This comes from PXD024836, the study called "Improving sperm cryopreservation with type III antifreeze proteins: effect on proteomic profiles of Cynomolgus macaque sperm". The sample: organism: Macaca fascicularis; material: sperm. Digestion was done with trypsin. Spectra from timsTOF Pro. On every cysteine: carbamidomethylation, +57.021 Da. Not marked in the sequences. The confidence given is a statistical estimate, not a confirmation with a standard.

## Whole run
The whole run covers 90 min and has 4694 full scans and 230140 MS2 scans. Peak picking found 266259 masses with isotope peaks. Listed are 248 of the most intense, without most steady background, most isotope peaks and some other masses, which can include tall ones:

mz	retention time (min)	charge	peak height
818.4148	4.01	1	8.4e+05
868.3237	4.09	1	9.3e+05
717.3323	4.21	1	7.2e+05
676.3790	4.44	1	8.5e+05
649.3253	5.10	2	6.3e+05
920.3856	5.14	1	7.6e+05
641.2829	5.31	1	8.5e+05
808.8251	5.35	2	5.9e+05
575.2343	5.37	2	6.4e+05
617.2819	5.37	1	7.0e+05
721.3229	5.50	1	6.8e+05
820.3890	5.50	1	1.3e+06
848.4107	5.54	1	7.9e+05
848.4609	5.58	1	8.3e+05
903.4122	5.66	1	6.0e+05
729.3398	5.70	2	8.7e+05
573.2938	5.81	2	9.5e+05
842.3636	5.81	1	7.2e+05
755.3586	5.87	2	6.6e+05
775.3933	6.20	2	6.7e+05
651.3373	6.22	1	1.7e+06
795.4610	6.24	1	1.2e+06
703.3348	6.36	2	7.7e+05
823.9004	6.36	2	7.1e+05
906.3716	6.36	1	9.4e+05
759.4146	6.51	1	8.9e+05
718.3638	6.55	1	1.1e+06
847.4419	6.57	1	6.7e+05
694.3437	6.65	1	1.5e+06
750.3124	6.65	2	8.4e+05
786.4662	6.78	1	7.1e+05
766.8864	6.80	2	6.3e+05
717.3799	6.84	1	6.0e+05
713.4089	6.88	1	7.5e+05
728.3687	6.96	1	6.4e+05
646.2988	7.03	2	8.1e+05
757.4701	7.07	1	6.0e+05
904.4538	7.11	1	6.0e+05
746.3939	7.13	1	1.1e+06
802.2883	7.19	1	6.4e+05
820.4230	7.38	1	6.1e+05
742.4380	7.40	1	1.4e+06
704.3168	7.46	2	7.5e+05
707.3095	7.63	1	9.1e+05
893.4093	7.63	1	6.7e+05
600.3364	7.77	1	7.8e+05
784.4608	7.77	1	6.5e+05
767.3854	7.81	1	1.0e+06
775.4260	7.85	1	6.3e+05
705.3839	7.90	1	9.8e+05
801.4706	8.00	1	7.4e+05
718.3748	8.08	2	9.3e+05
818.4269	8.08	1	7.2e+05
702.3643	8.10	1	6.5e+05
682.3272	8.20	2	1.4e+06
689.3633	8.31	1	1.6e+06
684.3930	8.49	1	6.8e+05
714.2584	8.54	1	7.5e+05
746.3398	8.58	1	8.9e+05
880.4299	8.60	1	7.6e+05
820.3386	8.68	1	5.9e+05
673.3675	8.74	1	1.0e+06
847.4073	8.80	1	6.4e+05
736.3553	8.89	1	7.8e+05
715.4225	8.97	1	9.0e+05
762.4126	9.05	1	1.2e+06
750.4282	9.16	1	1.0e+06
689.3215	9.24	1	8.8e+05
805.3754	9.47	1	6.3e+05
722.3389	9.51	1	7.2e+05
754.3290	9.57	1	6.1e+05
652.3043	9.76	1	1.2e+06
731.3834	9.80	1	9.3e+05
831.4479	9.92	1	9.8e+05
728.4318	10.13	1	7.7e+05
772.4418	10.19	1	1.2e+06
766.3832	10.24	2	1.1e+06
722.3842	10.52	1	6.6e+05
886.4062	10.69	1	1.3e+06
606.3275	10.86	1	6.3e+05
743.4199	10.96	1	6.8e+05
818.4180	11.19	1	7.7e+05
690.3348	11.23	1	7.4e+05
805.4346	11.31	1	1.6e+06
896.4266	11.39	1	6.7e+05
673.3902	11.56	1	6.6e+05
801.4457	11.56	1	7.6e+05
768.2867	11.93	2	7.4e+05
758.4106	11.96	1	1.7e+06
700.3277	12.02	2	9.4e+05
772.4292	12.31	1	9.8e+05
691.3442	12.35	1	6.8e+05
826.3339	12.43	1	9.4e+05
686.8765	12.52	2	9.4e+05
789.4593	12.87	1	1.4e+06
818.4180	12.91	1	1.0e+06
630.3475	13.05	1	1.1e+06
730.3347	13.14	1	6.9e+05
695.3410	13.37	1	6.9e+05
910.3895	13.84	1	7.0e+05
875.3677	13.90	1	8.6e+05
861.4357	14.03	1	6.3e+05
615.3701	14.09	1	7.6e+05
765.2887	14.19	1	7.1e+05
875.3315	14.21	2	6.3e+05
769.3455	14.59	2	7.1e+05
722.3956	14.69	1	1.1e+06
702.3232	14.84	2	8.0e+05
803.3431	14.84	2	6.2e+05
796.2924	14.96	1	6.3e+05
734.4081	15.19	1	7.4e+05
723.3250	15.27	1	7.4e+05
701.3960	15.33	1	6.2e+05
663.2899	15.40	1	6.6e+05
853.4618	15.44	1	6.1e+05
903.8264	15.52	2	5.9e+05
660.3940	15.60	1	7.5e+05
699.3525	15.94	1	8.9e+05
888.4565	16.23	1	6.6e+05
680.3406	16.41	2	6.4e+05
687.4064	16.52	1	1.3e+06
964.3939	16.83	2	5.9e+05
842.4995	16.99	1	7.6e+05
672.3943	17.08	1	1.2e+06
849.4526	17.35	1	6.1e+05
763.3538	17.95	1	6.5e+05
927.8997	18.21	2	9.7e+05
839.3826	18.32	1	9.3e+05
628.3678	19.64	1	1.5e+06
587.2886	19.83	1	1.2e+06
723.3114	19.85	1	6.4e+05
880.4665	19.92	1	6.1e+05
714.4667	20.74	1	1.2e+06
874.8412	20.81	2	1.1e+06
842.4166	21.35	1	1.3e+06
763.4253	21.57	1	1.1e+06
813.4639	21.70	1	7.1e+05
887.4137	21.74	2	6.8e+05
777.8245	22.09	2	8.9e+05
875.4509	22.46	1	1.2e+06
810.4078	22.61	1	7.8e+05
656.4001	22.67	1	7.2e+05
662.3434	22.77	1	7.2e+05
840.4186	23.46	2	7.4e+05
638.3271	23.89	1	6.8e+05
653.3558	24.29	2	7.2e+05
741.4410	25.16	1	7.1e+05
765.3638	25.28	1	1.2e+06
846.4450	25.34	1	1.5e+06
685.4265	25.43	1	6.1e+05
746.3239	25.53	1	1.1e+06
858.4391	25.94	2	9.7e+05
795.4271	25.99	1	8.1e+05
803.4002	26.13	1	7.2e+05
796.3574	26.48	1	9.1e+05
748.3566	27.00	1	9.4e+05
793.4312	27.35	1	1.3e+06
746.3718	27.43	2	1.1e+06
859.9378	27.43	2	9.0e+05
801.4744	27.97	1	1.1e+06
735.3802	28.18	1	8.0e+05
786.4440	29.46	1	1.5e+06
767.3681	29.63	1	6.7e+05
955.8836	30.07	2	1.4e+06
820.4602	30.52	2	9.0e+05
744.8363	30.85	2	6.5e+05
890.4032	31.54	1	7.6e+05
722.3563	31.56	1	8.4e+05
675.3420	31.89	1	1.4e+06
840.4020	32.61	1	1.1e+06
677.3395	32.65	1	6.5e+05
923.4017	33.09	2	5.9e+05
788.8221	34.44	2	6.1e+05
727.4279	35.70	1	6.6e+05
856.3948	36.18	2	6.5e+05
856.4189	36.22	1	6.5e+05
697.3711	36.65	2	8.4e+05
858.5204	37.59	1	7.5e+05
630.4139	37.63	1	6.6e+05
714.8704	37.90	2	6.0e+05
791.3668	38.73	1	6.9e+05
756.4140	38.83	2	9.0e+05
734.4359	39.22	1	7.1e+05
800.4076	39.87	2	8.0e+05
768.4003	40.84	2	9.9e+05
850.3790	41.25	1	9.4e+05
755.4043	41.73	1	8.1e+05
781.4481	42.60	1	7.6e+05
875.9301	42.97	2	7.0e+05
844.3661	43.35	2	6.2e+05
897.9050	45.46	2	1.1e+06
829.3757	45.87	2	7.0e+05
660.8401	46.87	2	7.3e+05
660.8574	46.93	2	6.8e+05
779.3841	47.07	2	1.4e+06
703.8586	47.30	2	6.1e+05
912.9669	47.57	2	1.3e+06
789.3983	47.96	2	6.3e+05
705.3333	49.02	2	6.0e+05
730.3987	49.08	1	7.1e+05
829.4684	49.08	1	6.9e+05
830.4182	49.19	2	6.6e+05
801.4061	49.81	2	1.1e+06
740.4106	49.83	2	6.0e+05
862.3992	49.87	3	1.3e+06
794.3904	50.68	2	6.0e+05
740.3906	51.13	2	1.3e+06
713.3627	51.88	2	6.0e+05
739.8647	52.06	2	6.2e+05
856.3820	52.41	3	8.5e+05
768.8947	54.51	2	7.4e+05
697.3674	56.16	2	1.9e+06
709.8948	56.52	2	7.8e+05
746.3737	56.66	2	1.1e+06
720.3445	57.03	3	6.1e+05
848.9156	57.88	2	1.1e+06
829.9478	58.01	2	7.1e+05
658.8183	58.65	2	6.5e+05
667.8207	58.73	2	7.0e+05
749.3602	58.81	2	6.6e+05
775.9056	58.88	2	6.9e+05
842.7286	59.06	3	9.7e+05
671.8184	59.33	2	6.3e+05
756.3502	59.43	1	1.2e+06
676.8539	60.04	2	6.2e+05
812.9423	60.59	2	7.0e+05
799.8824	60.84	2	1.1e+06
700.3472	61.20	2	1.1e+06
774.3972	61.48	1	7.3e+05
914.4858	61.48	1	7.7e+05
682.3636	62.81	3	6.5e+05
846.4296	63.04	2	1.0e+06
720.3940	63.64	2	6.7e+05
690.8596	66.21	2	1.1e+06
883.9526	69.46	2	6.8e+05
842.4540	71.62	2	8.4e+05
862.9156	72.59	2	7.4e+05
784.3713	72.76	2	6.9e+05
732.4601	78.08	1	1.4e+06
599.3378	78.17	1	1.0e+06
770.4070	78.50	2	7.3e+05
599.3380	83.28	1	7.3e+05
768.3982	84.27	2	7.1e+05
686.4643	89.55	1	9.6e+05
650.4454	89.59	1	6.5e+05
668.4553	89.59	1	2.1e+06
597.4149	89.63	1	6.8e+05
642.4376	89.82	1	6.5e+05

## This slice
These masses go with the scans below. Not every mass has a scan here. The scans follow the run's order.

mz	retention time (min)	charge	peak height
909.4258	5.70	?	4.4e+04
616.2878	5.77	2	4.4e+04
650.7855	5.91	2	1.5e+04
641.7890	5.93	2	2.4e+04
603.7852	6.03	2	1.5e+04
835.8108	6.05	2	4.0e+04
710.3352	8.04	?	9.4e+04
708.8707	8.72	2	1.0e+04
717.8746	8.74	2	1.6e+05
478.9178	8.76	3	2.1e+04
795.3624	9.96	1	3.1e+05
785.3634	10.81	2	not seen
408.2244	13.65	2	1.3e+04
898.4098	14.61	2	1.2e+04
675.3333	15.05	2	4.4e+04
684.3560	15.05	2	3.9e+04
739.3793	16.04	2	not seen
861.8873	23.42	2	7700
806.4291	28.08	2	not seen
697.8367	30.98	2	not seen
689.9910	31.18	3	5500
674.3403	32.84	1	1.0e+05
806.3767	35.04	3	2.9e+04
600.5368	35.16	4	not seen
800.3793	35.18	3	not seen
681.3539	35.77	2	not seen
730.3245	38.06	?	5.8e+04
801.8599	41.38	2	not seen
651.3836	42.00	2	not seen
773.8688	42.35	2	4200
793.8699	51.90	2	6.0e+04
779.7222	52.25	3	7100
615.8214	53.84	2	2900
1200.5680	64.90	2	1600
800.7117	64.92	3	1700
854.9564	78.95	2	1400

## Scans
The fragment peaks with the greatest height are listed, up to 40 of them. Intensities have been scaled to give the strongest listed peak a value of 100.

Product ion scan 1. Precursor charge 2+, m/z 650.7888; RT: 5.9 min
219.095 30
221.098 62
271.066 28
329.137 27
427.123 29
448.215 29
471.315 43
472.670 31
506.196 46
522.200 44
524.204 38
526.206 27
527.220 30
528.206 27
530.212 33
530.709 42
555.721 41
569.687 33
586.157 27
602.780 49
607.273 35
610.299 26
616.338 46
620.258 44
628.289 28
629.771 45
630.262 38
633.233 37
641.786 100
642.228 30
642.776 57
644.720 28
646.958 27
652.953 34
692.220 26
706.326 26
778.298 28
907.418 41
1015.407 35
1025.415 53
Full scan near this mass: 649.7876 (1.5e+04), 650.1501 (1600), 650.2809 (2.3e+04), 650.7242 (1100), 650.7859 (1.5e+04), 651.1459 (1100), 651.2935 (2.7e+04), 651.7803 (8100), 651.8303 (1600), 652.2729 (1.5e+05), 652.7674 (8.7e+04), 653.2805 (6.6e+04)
Rank 1: EHQEAVEMAEK, probability 90%
Fragment ions: 506.196 [b4-H2O] | 524.204 [b4] | 607.273 [y5] | 641.786 [precursor-H2O(2+)] | 1025.415 [b9]

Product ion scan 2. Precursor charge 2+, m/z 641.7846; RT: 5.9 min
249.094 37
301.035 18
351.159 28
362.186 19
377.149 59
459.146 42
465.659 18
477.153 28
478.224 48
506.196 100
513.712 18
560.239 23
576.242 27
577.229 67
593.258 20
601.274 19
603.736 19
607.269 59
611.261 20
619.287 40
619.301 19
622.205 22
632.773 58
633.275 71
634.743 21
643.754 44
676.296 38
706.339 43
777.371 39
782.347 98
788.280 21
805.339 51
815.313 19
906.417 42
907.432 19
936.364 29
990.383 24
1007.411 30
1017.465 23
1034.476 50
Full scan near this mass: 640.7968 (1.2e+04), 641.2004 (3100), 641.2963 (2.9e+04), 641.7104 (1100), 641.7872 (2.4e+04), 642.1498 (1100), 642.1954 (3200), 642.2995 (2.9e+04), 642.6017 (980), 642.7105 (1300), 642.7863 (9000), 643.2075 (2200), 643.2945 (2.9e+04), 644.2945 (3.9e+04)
Compared with scan 1, the neutral mass is about 18.01 Da lighter. The peaks in common include that scan's y5. Shifted by that mass: that scan's b4 to 506.196, b9 to 1007.411.
Rank 1: [Glu->pyro-Glu]-EHQEAVEMAEK, probability 65%
Fragment ions: 249.094 [b2] | 377.149 [b3] | 478.224 [y4] | 506.196 [b4] | 577.229 [b5] | 607.269 [y5] | 632.773 [precursor-H2O(2+)] | 633.275 [precursor-NH3(2+)] | 676.296 [b6] | 706.339 [y6] | 777.371 [y7] | 805.339 [b7] | 906.417 [y8] | 936.364 [b8] | 990.383 [b9-NH3] | 1007.411 [b9] | 1017.465 [y9-NH3] | 1034.476 [y9]

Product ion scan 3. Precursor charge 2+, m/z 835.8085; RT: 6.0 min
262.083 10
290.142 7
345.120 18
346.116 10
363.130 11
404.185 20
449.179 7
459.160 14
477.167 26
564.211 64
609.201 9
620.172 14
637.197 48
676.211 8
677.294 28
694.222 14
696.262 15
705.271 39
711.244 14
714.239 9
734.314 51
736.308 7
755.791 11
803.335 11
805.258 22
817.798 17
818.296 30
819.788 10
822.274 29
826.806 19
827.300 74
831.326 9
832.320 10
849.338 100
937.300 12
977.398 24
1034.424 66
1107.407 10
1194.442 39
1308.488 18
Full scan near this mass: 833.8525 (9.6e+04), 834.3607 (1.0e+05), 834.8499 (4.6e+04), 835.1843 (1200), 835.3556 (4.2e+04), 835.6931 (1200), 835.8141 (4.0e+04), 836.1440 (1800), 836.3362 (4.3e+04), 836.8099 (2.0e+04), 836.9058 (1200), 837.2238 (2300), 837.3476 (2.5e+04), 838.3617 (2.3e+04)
Rank 1: CTTNCGQN[Deamidated]GICNDR, probability 99%
Fragment ions: 262.083 [b2] | 290.142 [y2] | 345.120 [b3-H2O] | 346.116 [int(CGQ)] | 363.130 [b3] | 404.185 [y3] | 459.160 [b4-H2O] | 477.167 [b4] | 564.211 [y4] | 609.201 [a5] | 620.172 [b5-NH3] | 637.197 [b5] | 676.211 [b6-H2O] | 677.294 [y5] | 694.222 [b6] | 696.262 [y12-H2O(2+)] | 705.271 [y12(2+)] | 734.314 [y6] | 755.791 [y13(2+)] | 805.258 [b7-NH3] | 822.274 [b7] | 826.806 [precursor-H2O(2+)] | 827.300 [precursor-NH3(2+)] | 831.326 [y7-H2O] | 832.320 [y7-NH3] | 849.338 [y7] | 937.300 [b8] | 977.398 [y8] | 1034.424 [y9] | 1107.407 [b10] | 1194.442 [y10] | 1308.488 [y11]

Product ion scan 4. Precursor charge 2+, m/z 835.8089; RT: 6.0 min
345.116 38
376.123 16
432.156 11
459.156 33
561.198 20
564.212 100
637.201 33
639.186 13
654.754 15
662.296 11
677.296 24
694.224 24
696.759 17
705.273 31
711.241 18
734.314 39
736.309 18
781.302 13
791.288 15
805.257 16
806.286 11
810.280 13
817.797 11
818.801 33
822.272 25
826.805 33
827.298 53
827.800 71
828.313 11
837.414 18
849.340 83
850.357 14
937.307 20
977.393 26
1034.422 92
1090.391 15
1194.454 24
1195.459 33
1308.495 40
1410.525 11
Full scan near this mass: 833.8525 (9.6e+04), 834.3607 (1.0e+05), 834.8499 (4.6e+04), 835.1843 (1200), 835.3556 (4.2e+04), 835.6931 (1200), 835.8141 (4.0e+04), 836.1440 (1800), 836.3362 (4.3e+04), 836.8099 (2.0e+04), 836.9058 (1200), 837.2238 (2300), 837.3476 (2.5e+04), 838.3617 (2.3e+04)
The same precursor as scan 3 and at about the same time. Shared peaks include that scan's y5, y6, y7, y8, y9, y10, y11 and y12(2+).
Rank 1: CTTNCGQN[Deamidated]GICNDR, probability 99%
Fragment ions: 345.116 [b3-H2O] | 376.123 [int(TNC)] | 459.156 [b4-H2O] | 564.212 [y4] | 637.201 [b5] | 654.754 [y11(2+)] | 677.296 [y5] | 694.224 [b6] | 696.759 [y12-NH3(2+)] | 705.273 [y12(2+)] | 734.314 [y6] | 805.257 [b7-NH3] | 822.272 [b7] | 826.805 [precursor-H2O(2+)] | 827.298 [precursor-NH3(2+)] | 827.800 [precursor-NH3(2+) 13C] | 849.340 [y7] | 937.307 [b8] | 977.393 [y8] | 1034.422 [y9] | 1090.391 [b10-NH3] | 1194.454 [y10] | 1195.459 [y10 13C] | 1308.495 [y11]

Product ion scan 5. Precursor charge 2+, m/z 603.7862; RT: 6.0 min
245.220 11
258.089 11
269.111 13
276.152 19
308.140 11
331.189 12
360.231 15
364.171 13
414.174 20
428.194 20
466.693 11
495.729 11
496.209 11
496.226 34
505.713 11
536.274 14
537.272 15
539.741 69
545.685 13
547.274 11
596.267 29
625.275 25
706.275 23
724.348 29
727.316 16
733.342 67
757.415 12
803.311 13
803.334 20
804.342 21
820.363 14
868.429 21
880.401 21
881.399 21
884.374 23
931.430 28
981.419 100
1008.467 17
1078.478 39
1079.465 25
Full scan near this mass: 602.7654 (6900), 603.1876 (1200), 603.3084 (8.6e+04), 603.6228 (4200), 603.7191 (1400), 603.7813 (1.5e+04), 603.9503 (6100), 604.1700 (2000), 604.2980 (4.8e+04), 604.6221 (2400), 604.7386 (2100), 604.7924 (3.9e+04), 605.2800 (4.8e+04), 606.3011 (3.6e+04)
Rank 1: KPPCVAYDEK, probability 99%
Fragment ions: 276.152 [y2] | 428.194 [int(PCVA)] | 539.741 [y9(2+)] | 625.275 [y5] | 706.275 [int(PCVAYD)] | 724.348 [y6] | 884.374 [y7] | 931.430 [b8] | 981.419 [y8] | 1078.478 [y9]

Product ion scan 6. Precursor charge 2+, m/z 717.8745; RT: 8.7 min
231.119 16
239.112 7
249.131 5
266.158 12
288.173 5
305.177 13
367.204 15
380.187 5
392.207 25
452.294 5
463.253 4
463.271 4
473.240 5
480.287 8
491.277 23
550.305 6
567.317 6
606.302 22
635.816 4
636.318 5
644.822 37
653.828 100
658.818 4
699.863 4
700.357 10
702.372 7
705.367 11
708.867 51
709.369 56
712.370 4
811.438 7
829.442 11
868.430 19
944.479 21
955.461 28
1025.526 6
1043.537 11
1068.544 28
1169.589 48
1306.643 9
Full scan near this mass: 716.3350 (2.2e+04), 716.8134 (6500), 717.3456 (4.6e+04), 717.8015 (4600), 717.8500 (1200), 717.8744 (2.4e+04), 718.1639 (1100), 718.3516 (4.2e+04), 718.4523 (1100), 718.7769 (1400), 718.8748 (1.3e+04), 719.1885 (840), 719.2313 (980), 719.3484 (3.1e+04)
Rank 1: KHTLSYVDVSTGK, probability 99%
Fragment ions: 239.112 [int(HT)] | 249.131 [b2-NH3] | 266.158 [b2] | 305.177 [y3] | 367.204 [b3] | 392.207 [y4] | 452.294 [a4] | 463.253 [int(LSYV)] | 480.287 [b4] | 491.277 [y5] | 567.317 [b5] | 606.302 [y6] | 635.816 [b12-H2O(2+)] | 636.318 [b12-H2O(2+) 13C] | 644.822 [b12(2+)] | 653.828 [y12(2+)] | 705.367 [y7] | 708.867 [precursor-H2O(2+)] | 709.369 [precursor-H2O(2+) 13C] | 712.370 [b6-H2O] | 811.438 [b7-H2O] | 829.442 [b7] | 868.430 [y8] | 944.479 [b8] | 955.461 [y9] | 1025.526 [b9-H2O] | 1043.537 [b9] | 1068.544 [y10] | 1169.589 [y11] | 1306.643 [y12]

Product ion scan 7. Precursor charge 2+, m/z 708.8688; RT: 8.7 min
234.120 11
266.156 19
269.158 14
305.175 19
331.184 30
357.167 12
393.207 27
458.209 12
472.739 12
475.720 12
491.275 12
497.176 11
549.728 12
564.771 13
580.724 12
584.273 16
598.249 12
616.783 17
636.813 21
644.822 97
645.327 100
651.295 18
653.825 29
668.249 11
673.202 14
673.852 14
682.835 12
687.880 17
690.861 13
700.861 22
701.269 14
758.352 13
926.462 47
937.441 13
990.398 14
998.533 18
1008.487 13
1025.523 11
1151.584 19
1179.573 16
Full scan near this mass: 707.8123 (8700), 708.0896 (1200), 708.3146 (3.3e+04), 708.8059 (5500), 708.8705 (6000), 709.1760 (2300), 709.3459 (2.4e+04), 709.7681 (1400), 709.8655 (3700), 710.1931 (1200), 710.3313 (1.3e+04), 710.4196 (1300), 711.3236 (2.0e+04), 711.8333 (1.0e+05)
Rank 1: KHTLS[Dehydrated]YVDVSTGK, probability 15%; or KHTLSYVD[Dehydrated]VSTGK, probability 15%; or KHT[Dehydrated]LSYVDVSTGK, probability 10%
Localization is not certain.
Fragment ions for the leading candidate: 266.156 [b2] | 305.175 [y3] | 491.275 [y5] | 644.822 [y12(2+)] | 645.327 [y12(2+) 13C] | 926.462 [b8] | 937.441 [y9] | 1008.487 [b9-NH3] | 1025.523 [b9] | 1151.584 [y11]

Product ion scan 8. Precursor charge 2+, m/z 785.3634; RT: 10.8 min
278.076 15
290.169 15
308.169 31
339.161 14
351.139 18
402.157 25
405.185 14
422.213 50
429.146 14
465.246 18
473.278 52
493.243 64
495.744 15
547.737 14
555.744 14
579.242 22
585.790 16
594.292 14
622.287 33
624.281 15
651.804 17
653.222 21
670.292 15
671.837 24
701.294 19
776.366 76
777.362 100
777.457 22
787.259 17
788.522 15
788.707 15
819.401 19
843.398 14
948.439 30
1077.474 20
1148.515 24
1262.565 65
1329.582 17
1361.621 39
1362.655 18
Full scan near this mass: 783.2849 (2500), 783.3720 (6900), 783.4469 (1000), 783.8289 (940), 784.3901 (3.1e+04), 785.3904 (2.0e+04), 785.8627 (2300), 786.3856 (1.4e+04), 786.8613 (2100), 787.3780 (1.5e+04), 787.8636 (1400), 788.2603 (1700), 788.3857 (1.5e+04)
Rank 1: HAVNAEECSVLQGR, probability 99%
Fragment ions: 308.169 [b3] | 405.185 [b4-NH3] | 422.213 [b4] | 473.278 [y4] | 493.243 [b5] | 594.292 [a6] | 622.287 [b6] | 776.366 [precursor-H2O(2+)] | 819.401 [y7] | 948.439 [y8] | 1077.474 [y9] | 1148.515 [y10] | 1262.565 [y11] | 1361.621 [y12]

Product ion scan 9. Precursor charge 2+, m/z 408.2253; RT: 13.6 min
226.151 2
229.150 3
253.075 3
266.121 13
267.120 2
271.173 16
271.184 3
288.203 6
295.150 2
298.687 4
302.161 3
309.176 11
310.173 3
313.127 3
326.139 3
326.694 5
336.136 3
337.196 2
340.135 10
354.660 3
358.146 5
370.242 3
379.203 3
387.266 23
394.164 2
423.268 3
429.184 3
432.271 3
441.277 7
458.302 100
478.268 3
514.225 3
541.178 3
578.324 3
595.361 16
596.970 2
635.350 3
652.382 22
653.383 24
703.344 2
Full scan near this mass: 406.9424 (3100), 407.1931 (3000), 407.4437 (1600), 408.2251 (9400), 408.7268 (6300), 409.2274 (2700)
Rank 1: YGHAVLR, probability 99%
Fragment ions: 266.121 [int(GHA)] | 271.173 [y2-NH3] | 288.203 [y2] | 326.694 [y6(2+)] | 340.135 [b3-H2O] | 358.146 [b3] | 370.242 [y3-NH3] | 387.266 [y3] | 429.184 [b4] | 441.277 [y4-NH3] | 458.302 [y4] | 595.361 [y5] | 635.350 [y6-NH3] | 652.382 [y6]

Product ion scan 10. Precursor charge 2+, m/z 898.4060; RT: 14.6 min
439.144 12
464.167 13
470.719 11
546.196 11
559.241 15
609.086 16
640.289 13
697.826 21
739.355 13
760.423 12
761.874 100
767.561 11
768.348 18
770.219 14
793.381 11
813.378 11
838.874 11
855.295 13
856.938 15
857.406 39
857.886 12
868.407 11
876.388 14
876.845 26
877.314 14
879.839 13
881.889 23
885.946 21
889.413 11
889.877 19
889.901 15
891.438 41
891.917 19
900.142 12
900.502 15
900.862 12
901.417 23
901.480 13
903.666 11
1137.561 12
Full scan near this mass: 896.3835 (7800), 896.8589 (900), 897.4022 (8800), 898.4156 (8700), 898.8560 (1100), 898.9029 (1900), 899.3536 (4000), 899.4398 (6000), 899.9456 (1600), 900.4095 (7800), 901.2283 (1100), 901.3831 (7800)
Rank 1: no peptide assigned

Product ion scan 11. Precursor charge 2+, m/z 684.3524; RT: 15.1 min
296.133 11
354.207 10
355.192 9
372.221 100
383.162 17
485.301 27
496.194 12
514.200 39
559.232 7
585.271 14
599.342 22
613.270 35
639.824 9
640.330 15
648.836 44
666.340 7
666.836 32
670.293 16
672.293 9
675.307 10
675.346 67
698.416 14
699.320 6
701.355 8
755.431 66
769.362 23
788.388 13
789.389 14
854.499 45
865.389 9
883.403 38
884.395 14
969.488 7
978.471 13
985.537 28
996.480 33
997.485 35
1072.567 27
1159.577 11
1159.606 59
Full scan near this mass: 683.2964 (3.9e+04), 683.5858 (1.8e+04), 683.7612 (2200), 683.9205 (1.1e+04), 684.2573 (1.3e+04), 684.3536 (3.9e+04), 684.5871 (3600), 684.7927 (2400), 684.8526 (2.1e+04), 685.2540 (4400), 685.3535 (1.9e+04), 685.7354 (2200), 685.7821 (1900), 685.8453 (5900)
Rank 1: AHSSMVGVNLPQK, probability 99%
Fragment ions: 296.133 [b3] | 354.207 [y3-H2O] | 355.192 [y3-NH3] | 372.221 [y3] | 383.162 [b4] | 485.301 [y4] | 496.194 [b5-H2O] | 514.200 [b5] | 585.271 [a6] | 599.342 [y5] | 613.270 [b6] | 639.824 [y12-H2O(2+)] | 640.330 [y12-NH3(2+)] | 648.836 [y12(2+)] | 670.293 [b7] | 675.346 [precursor-H2O(2+)] | 698.416 [y6] | 755.431 [y7] | 769.362 [b8] | 854.499 [y8] | 865.389 [b9-H2O] | 883.403 [b9] | 978.471 [b10-H2O] | 985.537 [y9] | 996.480 [b10] | 997.485 [b10 13C] | 1072.567 [y10] | 1159.606 [y11]

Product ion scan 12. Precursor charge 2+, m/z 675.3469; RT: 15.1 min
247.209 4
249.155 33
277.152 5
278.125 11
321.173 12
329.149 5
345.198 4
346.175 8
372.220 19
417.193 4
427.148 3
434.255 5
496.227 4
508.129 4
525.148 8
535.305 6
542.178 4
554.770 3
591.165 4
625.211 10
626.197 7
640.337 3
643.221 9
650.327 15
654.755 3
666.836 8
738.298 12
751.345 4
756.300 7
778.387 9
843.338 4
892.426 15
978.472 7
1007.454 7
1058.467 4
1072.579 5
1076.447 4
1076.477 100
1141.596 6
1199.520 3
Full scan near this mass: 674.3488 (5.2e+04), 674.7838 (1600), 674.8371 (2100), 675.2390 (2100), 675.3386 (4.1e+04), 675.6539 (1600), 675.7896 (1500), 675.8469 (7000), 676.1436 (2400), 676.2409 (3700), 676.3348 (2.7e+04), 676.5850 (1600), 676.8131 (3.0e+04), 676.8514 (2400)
Rank 1: AHS[Dehydrated]SMVGVNLPQK, probability 35%
Fragment ions: 278.125 [b3] | 372.220 [y3] | 666.836 [precursor-NH3(2+)] | 751.345 [b8] | 978.472 [b10] | 1072.579 [y10] | 1141.596 [y11]

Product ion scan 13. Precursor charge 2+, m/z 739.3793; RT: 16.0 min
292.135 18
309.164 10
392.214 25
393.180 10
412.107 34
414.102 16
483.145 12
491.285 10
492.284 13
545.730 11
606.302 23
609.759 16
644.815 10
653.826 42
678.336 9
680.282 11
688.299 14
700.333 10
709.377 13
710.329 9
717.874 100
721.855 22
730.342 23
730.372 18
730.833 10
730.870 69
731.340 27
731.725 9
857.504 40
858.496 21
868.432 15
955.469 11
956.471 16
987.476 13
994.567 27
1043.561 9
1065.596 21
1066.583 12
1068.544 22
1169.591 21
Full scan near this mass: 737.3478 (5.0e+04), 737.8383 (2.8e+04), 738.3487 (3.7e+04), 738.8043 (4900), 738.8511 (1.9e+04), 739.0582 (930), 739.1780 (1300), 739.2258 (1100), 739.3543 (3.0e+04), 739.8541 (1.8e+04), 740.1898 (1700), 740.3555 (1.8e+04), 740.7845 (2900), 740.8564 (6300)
Relative to scan 6, this peptide measures about 43.01 Da heavier. Recurring here: scan 6's y4, y5, y6, y8, y9, y10, y11 and y12(2+). Moved by the same mass: that scan's b2 to 309.164, b8 to 987.476.
Rank 1: K[Carbamyl]HTLSYVDVSTGK, probability 80%; or [Carbamyl]-KHTLSYVDVSTGK, probability 5%
Localization is not certain.
Fragment ions for the leading candidate: 292.135 [b2-NH3] | 309.164 [b2] | 392.214 [y4] | 393.180 [b3-NH3] | 491.285 [y5] | 606.302 [y6] | 644.815 [y12-H2O(2+)] | 653.826 [y12(2+)] | 730.372 [precursor-H2O(2+)] | 730.870 [precursor-NH3(2+)] | 868.432 [y8] | 955.469 [y9] | 987.476 [b8] | 1068.544 [y10] | 1169.591 [y11]

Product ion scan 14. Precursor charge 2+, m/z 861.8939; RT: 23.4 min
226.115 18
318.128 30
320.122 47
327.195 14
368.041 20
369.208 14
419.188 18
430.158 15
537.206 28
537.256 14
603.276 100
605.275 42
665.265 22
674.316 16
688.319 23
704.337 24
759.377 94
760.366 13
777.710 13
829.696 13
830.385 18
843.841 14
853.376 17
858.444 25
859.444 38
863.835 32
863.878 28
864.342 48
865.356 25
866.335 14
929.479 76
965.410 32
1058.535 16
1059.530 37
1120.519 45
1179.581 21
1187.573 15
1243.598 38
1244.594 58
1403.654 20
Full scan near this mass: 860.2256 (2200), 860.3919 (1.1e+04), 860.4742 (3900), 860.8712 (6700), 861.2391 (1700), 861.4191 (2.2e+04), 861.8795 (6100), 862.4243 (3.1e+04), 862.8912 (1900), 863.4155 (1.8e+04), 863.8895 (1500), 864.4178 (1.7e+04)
Rank 1: GCVYGQEAVRPSVGPM[Oxidation], probability 99%
Fragment ions: 320.122 [y3] | 419.188 [y4] | 537.206 [b5] | 603.276 [y6] | 665.265 [b6] | 759.377 [y7] | 853.376 [precursor-NH3(2+)] | 858.444 [y8] | 865.356 [b8] | 929.479 [y9] | 1058.535 [y10] | 1120.519 [b10] | 1243.598 [y12] | 1403.654 [b13]

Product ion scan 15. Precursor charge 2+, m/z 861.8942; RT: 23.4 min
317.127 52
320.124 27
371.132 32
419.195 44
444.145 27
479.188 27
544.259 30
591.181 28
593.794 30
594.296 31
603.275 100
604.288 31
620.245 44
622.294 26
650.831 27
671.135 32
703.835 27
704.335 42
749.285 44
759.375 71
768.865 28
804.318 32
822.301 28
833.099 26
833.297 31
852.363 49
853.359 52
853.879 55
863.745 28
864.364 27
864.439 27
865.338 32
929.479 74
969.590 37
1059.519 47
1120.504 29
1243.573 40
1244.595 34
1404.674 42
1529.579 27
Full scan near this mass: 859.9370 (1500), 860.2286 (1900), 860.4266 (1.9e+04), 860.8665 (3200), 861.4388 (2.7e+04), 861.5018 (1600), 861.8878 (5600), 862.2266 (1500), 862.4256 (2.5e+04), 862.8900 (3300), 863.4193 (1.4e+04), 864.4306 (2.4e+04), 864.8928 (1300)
The same precursor as scan 14 and at about the same time. The peaks in common include scan 14's b8, b10, y3, y4, y6, y7 and y9.
Rank 1: GCVYGQEAVRPSVGPM[Oxidation], probability 99%
Fragment ions: 317.127 [b3] | 320.124 [y3] | 419.195 [y4] | 593.794 [y11(2+)] | 594.296 [y11(2+) 13C] | 603.275 [y6] | 622.294 [y12(2+)] | 703.835 [y13(2+)] | 704.335 [y13(2+) 13C] | 759.375 [y7] | 865.338 [b8] | 929.479 [y9] | 1120.504 [b10]

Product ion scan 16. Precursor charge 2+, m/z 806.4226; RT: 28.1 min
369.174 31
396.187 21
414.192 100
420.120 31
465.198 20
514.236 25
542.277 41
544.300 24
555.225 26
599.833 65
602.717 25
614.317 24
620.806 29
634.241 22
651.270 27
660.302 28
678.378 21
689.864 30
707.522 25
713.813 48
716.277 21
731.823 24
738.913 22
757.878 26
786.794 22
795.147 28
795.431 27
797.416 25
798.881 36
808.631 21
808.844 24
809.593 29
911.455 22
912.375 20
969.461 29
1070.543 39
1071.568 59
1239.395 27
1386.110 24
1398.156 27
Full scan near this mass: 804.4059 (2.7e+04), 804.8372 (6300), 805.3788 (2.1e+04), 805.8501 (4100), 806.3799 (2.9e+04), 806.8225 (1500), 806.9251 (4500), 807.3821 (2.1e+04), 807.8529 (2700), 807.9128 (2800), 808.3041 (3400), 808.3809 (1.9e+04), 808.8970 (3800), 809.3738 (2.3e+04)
Rank 1: AGEGVKPSPMQLELR, probability 25%
Fragment ions: 396.187 [b5-H2O] | 414.192 [b5] | 599.833 [y10(2+)] | 797.416 [precursor-H2O(2+)]

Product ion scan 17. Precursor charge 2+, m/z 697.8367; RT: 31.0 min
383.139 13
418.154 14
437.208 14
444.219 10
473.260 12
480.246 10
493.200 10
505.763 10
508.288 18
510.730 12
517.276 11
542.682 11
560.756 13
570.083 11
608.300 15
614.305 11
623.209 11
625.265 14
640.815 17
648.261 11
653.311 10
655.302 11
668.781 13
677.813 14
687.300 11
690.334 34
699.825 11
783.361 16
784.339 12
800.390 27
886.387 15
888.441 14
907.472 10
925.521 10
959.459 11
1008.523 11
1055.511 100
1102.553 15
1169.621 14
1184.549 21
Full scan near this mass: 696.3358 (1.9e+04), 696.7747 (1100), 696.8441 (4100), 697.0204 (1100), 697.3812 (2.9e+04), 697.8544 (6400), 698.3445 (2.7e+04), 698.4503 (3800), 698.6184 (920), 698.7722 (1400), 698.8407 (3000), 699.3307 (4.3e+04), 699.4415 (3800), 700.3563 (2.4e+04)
Rank 1: NPQPASPWDNLR, probability 99%
Fragment ions: 437.208 [b4] | 444.219 [y7(2+)] | 517.276 [y4] | 640.815 [y11(2+)] | 783.361 [y6-NH3] | 800.390 [y6] | 1055.511 [y9]

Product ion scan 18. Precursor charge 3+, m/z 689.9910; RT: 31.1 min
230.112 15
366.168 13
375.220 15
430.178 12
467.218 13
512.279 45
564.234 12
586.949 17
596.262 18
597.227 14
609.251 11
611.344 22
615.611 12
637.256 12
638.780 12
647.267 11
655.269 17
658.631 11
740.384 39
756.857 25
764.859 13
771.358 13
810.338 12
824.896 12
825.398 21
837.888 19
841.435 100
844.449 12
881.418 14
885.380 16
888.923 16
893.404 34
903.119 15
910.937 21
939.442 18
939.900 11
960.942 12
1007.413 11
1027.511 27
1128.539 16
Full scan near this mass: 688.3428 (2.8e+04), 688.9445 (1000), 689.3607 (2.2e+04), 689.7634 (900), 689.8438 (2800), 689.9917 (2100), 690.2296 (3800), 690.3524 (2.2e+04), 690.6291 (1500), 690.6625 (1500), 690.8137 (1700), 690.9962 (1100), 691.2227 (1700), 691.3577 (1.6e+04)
Rank 1: [Carbamyl]-FTQYDKNTWTEVHEVK, probability 70%; or FTQYDK[Carbamyl]NTWTEVHEVK, probability 15%
Localization is not certain.
Fragment ions for the leading candidate: 375.220 [y3] | 467.218 [int(TEVH)] | 512.279 [y4] | 611.344 [y5] | 740.384 [y6] | 824.896 [y13(2+)] | 825.398 [y13(2+) 13C] | 841.435 [y7] | 888.923 [y14(2+)] | 939.442 [y15(2+)] | 1027.511 [y8]

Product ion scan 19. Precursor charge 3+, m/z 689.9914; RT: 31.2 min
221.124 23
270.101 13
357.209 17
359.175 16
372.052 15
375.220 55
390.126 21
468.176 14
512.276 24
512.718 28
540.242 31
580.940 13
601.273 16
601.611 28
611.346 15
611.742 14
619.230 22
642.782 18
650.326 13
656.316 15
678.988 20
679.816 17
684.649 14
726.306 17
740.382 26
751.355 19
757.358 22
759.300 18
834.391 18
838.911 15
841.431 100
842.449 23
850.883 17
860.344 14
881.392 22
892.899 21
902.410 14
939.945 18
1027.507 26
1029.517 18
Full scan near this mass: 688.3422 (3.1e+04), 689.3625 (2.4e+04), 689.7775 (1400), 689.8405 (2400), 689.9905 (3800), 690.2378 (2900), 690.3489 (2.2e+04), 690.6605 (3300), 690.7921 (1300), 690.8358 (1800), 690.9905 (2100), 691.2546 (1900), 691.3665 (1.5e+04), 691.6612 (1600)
Rank 1: FTQYDK[Carbamyl]NTWTEVHEVK, probability 30%; or [Carbamyl]-FTQYDKNTWTEVHEVK, probability 5%
Localization is not certain.
Fragment ions for the leading candidate: 221.124 [a2] | 357.209 [y3-H2O] | 375.220 [y3] | 512.276 [y4] | 512.718 [b8-NH3(2+)] | 540.242 [b4] | 611.346 [y5] | 740.382 [y6] | 841.431 [y7] | 1027.507 [y8]

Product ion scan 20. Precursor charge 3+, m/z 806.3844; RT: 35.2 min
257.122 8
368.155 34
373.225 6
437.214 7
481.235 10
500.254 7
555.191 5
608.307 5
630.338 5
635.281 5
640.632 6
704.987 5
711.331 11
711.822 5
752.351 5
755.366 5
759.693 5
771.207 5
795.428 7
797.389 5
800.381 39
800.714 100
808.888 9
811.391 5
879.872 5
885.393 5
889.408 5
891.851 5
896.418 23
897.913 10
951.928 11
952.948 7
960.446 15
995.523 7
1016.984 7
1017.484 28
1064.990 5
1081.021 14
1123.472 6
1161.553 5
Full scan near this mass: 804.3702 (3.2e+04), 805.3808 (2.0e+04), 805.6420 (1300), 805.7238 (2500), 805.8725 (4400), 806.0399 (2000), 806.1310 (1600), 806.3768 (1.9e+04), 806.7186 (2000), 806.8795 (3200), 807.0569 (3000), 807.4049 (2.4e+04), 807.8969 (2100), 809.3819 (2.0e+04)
Rank 1: QQQLQEELQCHEAELQHLR, probability 90%
Fragment ions: 257.122 [b2] | 368.155 [b3-NH3] | 481.235 [b4-NH3] | 555.191 [int(QCHE)] | 608.307 [b5-H2O] | 711.822 [b11(2+)] | 755.366 [b6] | 800.381 [precursor-H2O(3+)] | 800.714 [precursor-NH3(3+)] | 896.418 [y14(2+)] | 951.928 [y15-NH3(2+)] | 960.446 [y15(2+)] | 995.523 [y8] | 1016.984 [y16(2+)] | 1081.021 [y17(2+)]

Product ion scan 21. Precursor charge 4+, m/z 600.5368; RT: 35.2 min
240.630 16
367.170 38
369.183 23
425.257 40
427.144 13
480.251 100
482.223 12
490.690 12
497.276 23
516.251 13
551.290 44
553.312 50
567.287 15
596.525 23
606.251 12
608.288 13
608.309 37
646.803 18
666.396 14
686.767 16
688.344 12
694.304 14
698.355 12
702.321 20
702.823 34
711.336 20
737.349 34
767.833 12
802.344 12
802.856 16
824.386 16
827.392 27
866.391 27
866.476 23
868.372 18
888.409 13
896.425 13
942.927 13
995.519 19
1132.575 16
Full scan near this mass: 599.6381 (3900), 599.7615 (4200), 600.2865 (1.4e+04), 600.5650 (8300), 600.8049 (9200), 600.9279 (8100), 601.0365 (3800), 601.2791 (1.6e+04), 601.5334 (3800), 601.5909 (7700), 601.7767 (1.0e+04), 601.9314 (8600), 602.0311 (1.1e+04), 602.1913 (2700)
Rank 1: QQQLQEE[Dehydrated]LQCHEAELQHLR, probability 40%; or QQQLQE[Dehydrated]ELQCHEAELQHLR, probability 35%
Localization is not certain.
Fragment ions for the leading candidate: 367.170 [b3-H2O] | 425.257 [y3] | 480.251 [b4-H2O] | 482.223 [int(LQEE[Dehydrated])] | 553.312 [y4] | 608.309 [b5-H2O] | 646.803 [y10(2+)] | 666.396 [y5] | 694.304 [b11-NH3(2+)] | 702.321 [y11-NH3(2+)] | 702.823 [b11(2+)] | 737.349 [b6-H2O] | 802.856 [b13(2+)] | 866.391 [b7] | 866.476 [y7] | 942.927 [y15-NH3(2+)] | 995.519 [y8] | 1132.575 [y9]

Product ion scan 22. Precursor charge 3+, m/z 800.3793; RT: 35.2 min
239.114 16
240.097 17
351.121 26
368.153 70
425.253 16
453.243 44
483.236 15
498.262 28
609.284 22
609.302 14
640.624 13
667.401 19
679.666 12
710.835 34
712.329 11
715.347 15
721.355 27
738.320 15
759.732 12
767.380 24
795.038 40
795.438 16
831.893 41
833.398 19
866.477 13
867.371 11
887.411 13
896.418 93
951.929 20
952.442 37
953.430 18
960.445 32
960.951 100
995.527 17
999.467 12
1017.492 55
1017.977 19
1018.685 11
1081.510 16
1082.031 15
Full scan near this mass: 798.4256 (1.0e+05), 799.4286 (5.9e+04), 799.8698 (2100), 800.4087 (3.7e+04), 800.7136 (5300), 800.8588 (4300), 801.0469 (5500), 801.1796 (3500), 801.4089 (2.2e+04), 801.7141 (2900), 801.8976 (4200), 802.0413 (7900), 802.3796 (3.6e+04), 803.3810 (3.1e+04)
Rank 1: no confident match

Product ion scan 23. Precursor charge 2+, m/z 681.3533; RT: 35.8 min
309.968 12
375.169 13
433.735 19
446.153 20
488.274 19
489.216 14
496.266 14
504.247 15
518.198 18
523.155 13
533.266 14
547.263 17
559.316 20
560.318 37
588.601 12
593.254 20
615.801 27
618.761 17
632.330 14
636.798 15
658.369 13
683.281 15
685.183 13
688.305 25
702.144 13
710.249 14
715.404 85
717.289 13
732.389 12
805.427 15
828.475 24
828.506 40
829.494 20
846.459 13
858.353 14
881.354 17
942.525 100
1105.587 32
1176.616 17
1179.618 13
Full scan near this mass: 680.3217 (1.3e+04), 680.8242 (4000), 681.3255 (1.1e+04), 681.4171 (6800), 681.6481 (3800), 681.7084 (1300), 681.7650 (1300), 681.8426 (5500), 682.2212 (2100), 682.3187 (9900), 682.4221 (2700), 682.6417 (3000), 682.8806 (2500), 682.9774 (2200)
Rank 1: NAAYNLGVAEAIR, probability 99%
Fragment ions: 488.274 [y4] | 559.316 [y5] | 658.369 [y6] | 715.404 [y7] | 828.506 [y8] | 942.525 [y9] | 1105.587 [y10] | 1176.616 [y11]

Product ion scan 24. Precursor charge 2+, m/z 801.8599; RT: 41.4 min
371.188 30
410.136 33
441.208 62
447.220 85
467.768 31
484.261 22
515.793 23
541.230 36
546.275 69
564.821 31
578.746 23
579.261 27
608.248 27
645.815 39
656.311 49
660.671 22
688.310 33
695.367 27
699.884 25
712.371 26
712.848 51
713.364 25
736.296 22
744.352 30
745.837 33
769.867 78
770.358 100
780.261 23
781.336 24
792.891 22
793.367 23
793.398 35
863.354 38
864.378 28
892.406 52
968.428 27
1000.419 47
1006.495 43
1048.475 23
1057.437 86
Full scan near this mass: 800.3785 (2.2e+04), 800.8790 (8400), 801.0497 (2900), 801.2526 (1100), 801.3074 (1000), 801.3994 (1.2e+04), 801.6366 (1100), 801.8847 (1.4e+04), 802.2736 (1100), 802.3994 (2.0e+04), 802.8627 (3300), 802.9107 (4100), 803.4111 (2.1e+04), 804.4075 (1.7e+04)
Rank 1: DLFAVGHGSYDFM[Oxidation]K, probability 90%
Fragment ions: 410.136 [int(DFM[Oxidation])] | 441.208 [y3] | 447.220 [b4] | 578.746 [y10(2+)] | 744.352 [y13(2+)] | 769.867 [precursor-CH4SO(2+)] | 793.367 [precursor-NH3(2+)] | 863.354 [y7] | 1000.419 [y8] | 1057.437 [y9]

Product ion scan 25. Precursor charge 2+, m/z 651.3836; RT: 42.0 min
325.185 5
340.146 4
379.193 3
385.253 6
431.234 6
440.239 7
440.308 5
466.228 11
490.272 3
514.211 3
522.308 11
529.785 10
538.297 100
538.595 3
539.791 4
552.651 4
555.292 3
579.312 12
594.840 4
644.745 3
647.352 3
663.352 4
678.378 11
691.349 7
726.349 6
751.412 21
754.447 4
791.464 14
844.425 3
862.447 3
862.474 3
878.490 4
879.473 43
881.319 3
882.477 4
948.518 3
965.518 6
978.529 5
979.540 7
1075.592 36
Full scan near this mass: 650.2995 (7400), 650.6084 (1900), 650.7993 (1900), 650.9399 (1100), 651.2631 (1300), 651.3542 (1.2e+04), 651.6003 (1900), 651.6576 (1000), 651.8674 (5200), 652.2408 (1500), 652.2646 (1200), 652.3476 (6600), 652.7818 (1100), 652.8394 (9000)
Rank 1: LIPVQTQHPIR, probability 99%
Fragment ions: 325.185 [int(PVQ)] | 385.253 [y3] | 431.234 [y7-H2O(2+)] | 440.239 [y7(2+)] | 522.308 [y4] | 529.785 [y9-NH3(2+)] | 538.297 [y9(2+)] | 594.840 [y10(2+)] | 691.349 [int(PVQTQH)] | 751.412 [y6] | 862.447 [y7-NH3] | 879.473 [y7] | 978.529 [y8] | 1075.592 [y9]

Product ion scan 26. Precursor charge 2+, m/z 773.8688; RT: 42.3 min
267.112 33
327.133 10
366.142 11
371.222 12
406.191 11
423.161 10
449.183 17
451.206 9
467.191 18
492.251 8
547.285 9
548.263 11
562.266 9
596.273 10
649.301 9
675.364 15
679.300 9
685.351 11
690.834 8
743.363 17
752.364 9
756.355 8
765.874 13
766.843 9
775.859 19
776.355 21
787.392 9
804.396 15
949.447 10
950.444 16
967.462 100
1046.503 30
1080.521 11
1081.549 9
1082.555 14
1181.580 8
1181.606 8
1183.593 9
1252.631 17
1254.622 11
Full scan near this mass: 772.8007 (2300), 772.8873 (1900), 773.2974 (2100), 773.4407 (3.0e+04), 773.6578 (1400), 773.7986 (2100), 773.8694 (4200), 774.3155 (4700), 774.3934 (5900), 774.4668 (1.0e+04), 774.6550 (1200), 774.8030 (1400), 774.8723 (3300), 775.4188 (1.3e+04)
Rank 1: MYATIYELK[Carbamyl]EDK, probability 85%
Fragment ions: 267.112 [a2] | 366.142 [b3] | 406.191 [int(IYE)] | 449.183 [b4-H2O] | 467.191 [b4] | 562.266 [b5-H2O] | 675.364 [y5] | 787.392 [y6-NH3] | 804.396 [y6] | 949.447 [y7-H2O] | 950.444 [y7-NH3] | 967.462 [y7] | 1181.606 [y9] | 1252.631 [y10]

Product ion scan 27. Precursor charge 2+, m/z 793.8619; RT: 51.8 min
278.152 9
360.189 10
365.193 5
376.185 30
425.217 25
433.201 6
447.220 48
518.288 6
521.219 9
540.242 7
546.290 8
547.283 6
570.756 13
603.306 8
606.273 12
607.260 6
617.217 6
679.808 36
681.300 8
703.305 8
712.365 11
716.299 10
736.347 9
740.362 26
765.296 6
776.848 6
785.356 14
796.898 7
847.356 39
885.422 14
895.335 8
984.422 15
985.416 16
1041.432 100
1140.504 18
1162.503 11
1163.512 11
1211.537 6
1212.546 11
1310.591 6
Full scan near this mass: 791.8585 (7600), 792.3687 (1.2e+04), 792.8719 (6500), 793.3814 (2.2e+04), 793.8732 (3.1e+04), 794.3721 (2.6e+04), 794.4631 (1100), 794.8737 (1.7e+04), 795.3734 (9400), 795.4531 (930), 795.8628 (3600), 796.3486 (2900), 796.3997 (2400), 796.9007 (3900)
Against scan 24, the neutral mass is about 16.00 Da lighter. Shared peaks include that scan's b4. Moved by the same mass, divided by the ion's charge: that scan's y3 to 425.217, y7 to 847.356, y8 to 984.422, y9 to 1041.432, y10(2+) to 570.756.
Rank 1: DLFAVGHGSYDFMK, probability 99%
Fragment ions: 278.152 [y2] | 376.185 [b3] | 425.217 [y3] | 447.220 [b4] | 518.288 [a5] | 521.219 [y9(2+)] | 540.242 [y4] | 546.290 [b5] | 570.756 [y10(2+)] | 603.306 [b6] | 606.273 [y11(2+)] | 679.808 [y12(2+)] | 703.305 [y5] | 712.365 [a7] | 736.347 [y13(2+)] | 740.362 [b7] | 785.356 [precursor-NH3(2+)] | 847.356 [y7] | 984.422 [y8] | 1041.432 [y9] | 1140.504 [y10] | 1162.503 [b11] | 1163.512 [b11 13C] | 1211.537 [y11]

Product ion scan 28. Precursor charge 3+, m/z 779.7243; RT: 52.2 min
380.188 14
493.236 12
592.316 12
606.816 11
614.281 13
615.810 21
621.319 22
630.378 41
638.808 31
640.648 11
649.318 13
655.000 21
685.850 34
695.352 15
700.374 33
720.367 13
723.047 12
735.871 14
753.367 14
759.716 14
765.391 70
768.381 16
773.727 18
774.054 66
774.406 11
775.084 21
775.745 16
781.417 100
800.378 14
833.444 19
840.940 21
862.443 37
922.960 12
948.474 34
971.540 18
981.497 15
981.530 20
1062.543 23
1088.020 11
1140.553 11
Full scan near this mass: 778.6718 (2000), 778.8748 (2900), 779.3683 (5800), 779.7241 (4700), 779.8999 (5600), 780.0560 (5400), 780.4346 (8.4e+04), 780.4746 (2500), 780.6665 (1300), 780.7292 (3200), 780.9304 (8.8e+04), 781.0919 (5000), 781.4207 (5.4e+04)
Rank 1: EFVTHPK[Carbamyl]WAHLDIAGVMTNK, probability 30%
Fragment ions: 493.236 [y4] | 592.316 [y5] | 614.281 [b5] | 638.808 [b10(2+)] | 649.318 [y6] | 695.352 [b11(2+)] | 720.367 [y7] | 773.727 [precursor-H2O(3+)] | 774.054 [precursor-NH3(3+)] | 833.444 [y8] | 862.443 [y15(2+)] | 922.960 [b16(2+)] | 948.474 [y9] | 981.497 [y17(2+)]

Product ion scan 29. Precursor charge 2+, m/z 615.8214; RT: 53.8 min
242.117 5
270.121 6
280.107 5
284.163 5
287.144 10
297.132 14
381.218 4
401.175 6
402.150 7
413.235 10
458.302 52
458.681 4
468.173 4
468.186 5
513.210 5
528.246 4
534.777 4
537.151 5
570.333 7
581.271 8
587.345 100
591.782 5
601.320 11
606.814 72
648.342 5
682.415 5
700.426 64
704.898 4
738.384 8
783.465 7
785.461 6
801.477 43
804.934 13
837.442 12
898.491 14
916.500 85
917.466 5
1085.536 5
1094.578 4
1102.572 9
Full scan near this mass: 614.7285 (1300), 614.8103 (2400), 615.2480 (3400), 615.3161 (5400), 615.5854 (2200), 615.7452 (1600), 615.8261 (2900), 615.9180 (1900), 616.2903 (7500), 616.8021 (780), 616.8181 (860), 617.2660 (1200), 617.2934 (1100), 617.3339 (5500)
Rank 1: QWDTIEGLIR, probability 99%
Fragment ions: 287.144 [a2] | 297.132 [b2-H2O] | 413.235 [int(IEGL)] | 458.302 [y4] | 513.210 [b4-H2O] | 587.345 [y5] | 606.814 [precursor-H2O(2+)] | 682.415 [y6-H2O] | 700.426 [y6] | 783.465 [y7-H2O] | 801.477 [y7] | 898.491 [y8-H2O] | 916.500 [y8] | 1085.536 [y9-NH3] | 1102.572 [y9]

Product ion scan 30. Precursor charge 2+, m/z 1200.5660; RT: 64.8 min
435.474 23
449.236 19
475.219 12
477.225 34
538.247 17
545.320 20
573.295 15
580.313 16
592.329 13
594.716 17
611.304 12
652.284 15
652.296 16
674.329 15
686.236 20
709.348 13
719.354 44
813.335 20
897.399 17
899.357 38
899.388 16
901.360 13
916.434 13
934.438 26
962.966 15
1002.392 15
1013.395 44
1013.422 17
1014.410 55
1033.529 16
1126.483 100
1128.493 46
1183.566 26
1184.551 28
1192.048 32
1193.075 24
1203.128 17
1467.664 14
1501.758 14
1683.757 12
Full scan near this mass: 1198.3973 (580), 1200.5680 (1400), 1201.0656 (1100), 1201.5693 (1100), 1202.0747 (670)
Rank 1: EIYALENTLQVLNSCNNNYK, probability 90%
Fragment ions: 449.236 [a4] | 477.225 [b4] | 652.296 [y5] | 719.354 [b6] | 897.399 [y15-NH3(2+)] | 899.357 [y7] | 916.434 [b8-H2O] | 934.438 [b8] | 1013.395 [y8] | 1126.483 [y9] | 1192.048 [precursor-NH3(2+)] | 1501.758 [b13]

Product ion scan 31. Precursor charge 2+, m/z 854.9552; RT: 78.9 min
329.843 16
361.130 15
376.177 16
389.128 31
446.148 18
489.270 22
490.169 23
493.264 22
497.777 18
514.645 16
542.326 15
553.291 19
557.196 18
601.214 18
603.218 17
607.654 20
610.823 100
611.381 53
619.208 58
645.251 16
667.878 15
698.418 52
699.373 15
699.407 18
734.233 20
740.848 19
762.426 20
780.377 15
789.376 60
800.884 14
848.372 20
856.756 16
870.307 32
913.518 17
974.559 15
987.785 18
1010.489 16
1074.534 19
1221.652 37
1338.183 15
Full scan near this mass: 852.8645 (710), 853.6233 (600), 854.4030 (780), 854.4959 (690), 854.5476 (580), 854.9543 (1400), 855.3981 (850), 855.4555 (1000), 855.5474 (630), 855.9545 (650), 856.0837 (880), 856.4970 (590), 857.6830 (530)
Rank 1: LFDLPITM[Oxidation]YPELLK, probability 30%; or LFDLPITM[Oxidation]YPELIK, probability 30%
The sequence fits with Ile and with Leu.
Fragment ions for the leading candidate: 489.270 [b4] | 553.291 [y9-H2O(2+)] | 610.823 [y10(2+)] | 699.407 [b6] | 762.426 [y6]

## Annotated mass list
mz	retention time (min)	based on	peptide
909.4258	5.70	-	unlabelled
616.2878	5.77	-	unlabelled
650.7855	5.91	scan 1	EHQEAVEMAEK
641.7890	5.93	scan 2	[Glu->pyro-Glu]-EHQEAVEMAEK (uncertain)
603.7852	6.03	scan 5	KPPCVAYDEK
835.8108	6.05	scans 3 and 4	CTTNCGQN[Deamidated]GICNDR
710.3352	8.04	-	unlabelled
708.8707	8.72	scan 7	KHTLS[Dehydrated]YVDVSTGK (only a guess)
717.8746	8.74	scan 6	KHTLSYVDVSTGK
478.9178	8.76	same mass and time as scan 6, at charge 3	KHTLSYVDVSTGK
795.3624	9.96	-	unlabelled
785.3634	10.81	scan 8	HAVNAEECSVLQGR
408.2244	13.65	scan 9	YGHAVLR
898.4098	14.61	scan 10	unlabelled
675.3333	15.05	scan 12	AHS[Dehydrated]SMVGVNLPQK (only a guess)
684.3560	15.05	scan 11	AHSSMVGVNLPQK
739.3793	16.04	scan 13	K[Carbamyl]HTLSYVDVSTGK (site uncertain)
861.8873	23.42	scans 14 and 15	GCVYGQEAVRPSVGPM[Oxidation]
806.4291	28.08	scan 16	AGEGVKPSPMQLELR (only a guess)
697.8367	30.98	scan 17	NPQPASPWDNLR
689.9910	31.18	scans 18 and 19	[Carbamyl]-FTQYDKNTWTEVHEVK (site uncertain)
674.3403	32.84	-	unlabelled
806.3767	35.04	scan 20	QQQLQEELQCHEAELQHLR
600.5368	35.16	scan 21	QQQLQEE[Dehydrated]LQCHEAELQHLR (only a guess)
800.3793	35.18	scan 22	unlabelled
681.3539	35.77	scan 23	NAAYNLGVAEAIR
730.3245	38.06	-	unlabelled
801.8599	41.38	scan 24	DLFAVGHGSYDFM[Oxidation]K
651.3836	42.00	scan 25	LIPVQTQHPIR
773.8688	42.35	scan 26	MYATIYELK[Carbamyl]EDK
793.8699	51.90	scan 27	DLFAVGHGSYDFMK
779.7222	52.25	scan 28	EFVTHPK[Carbamyl]WAHLDIAGVMTNK (only a guess)
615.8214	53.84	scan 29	QWDTIEGLIR
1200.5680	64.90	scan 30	EIYALENTLQVLNSCNNNYK
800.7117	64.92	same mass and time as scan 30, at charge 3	EIYALENTLQVLNSCNNNYK
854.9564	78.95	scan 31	LFDLPITM[Oxidation]YPELLK (only a guess)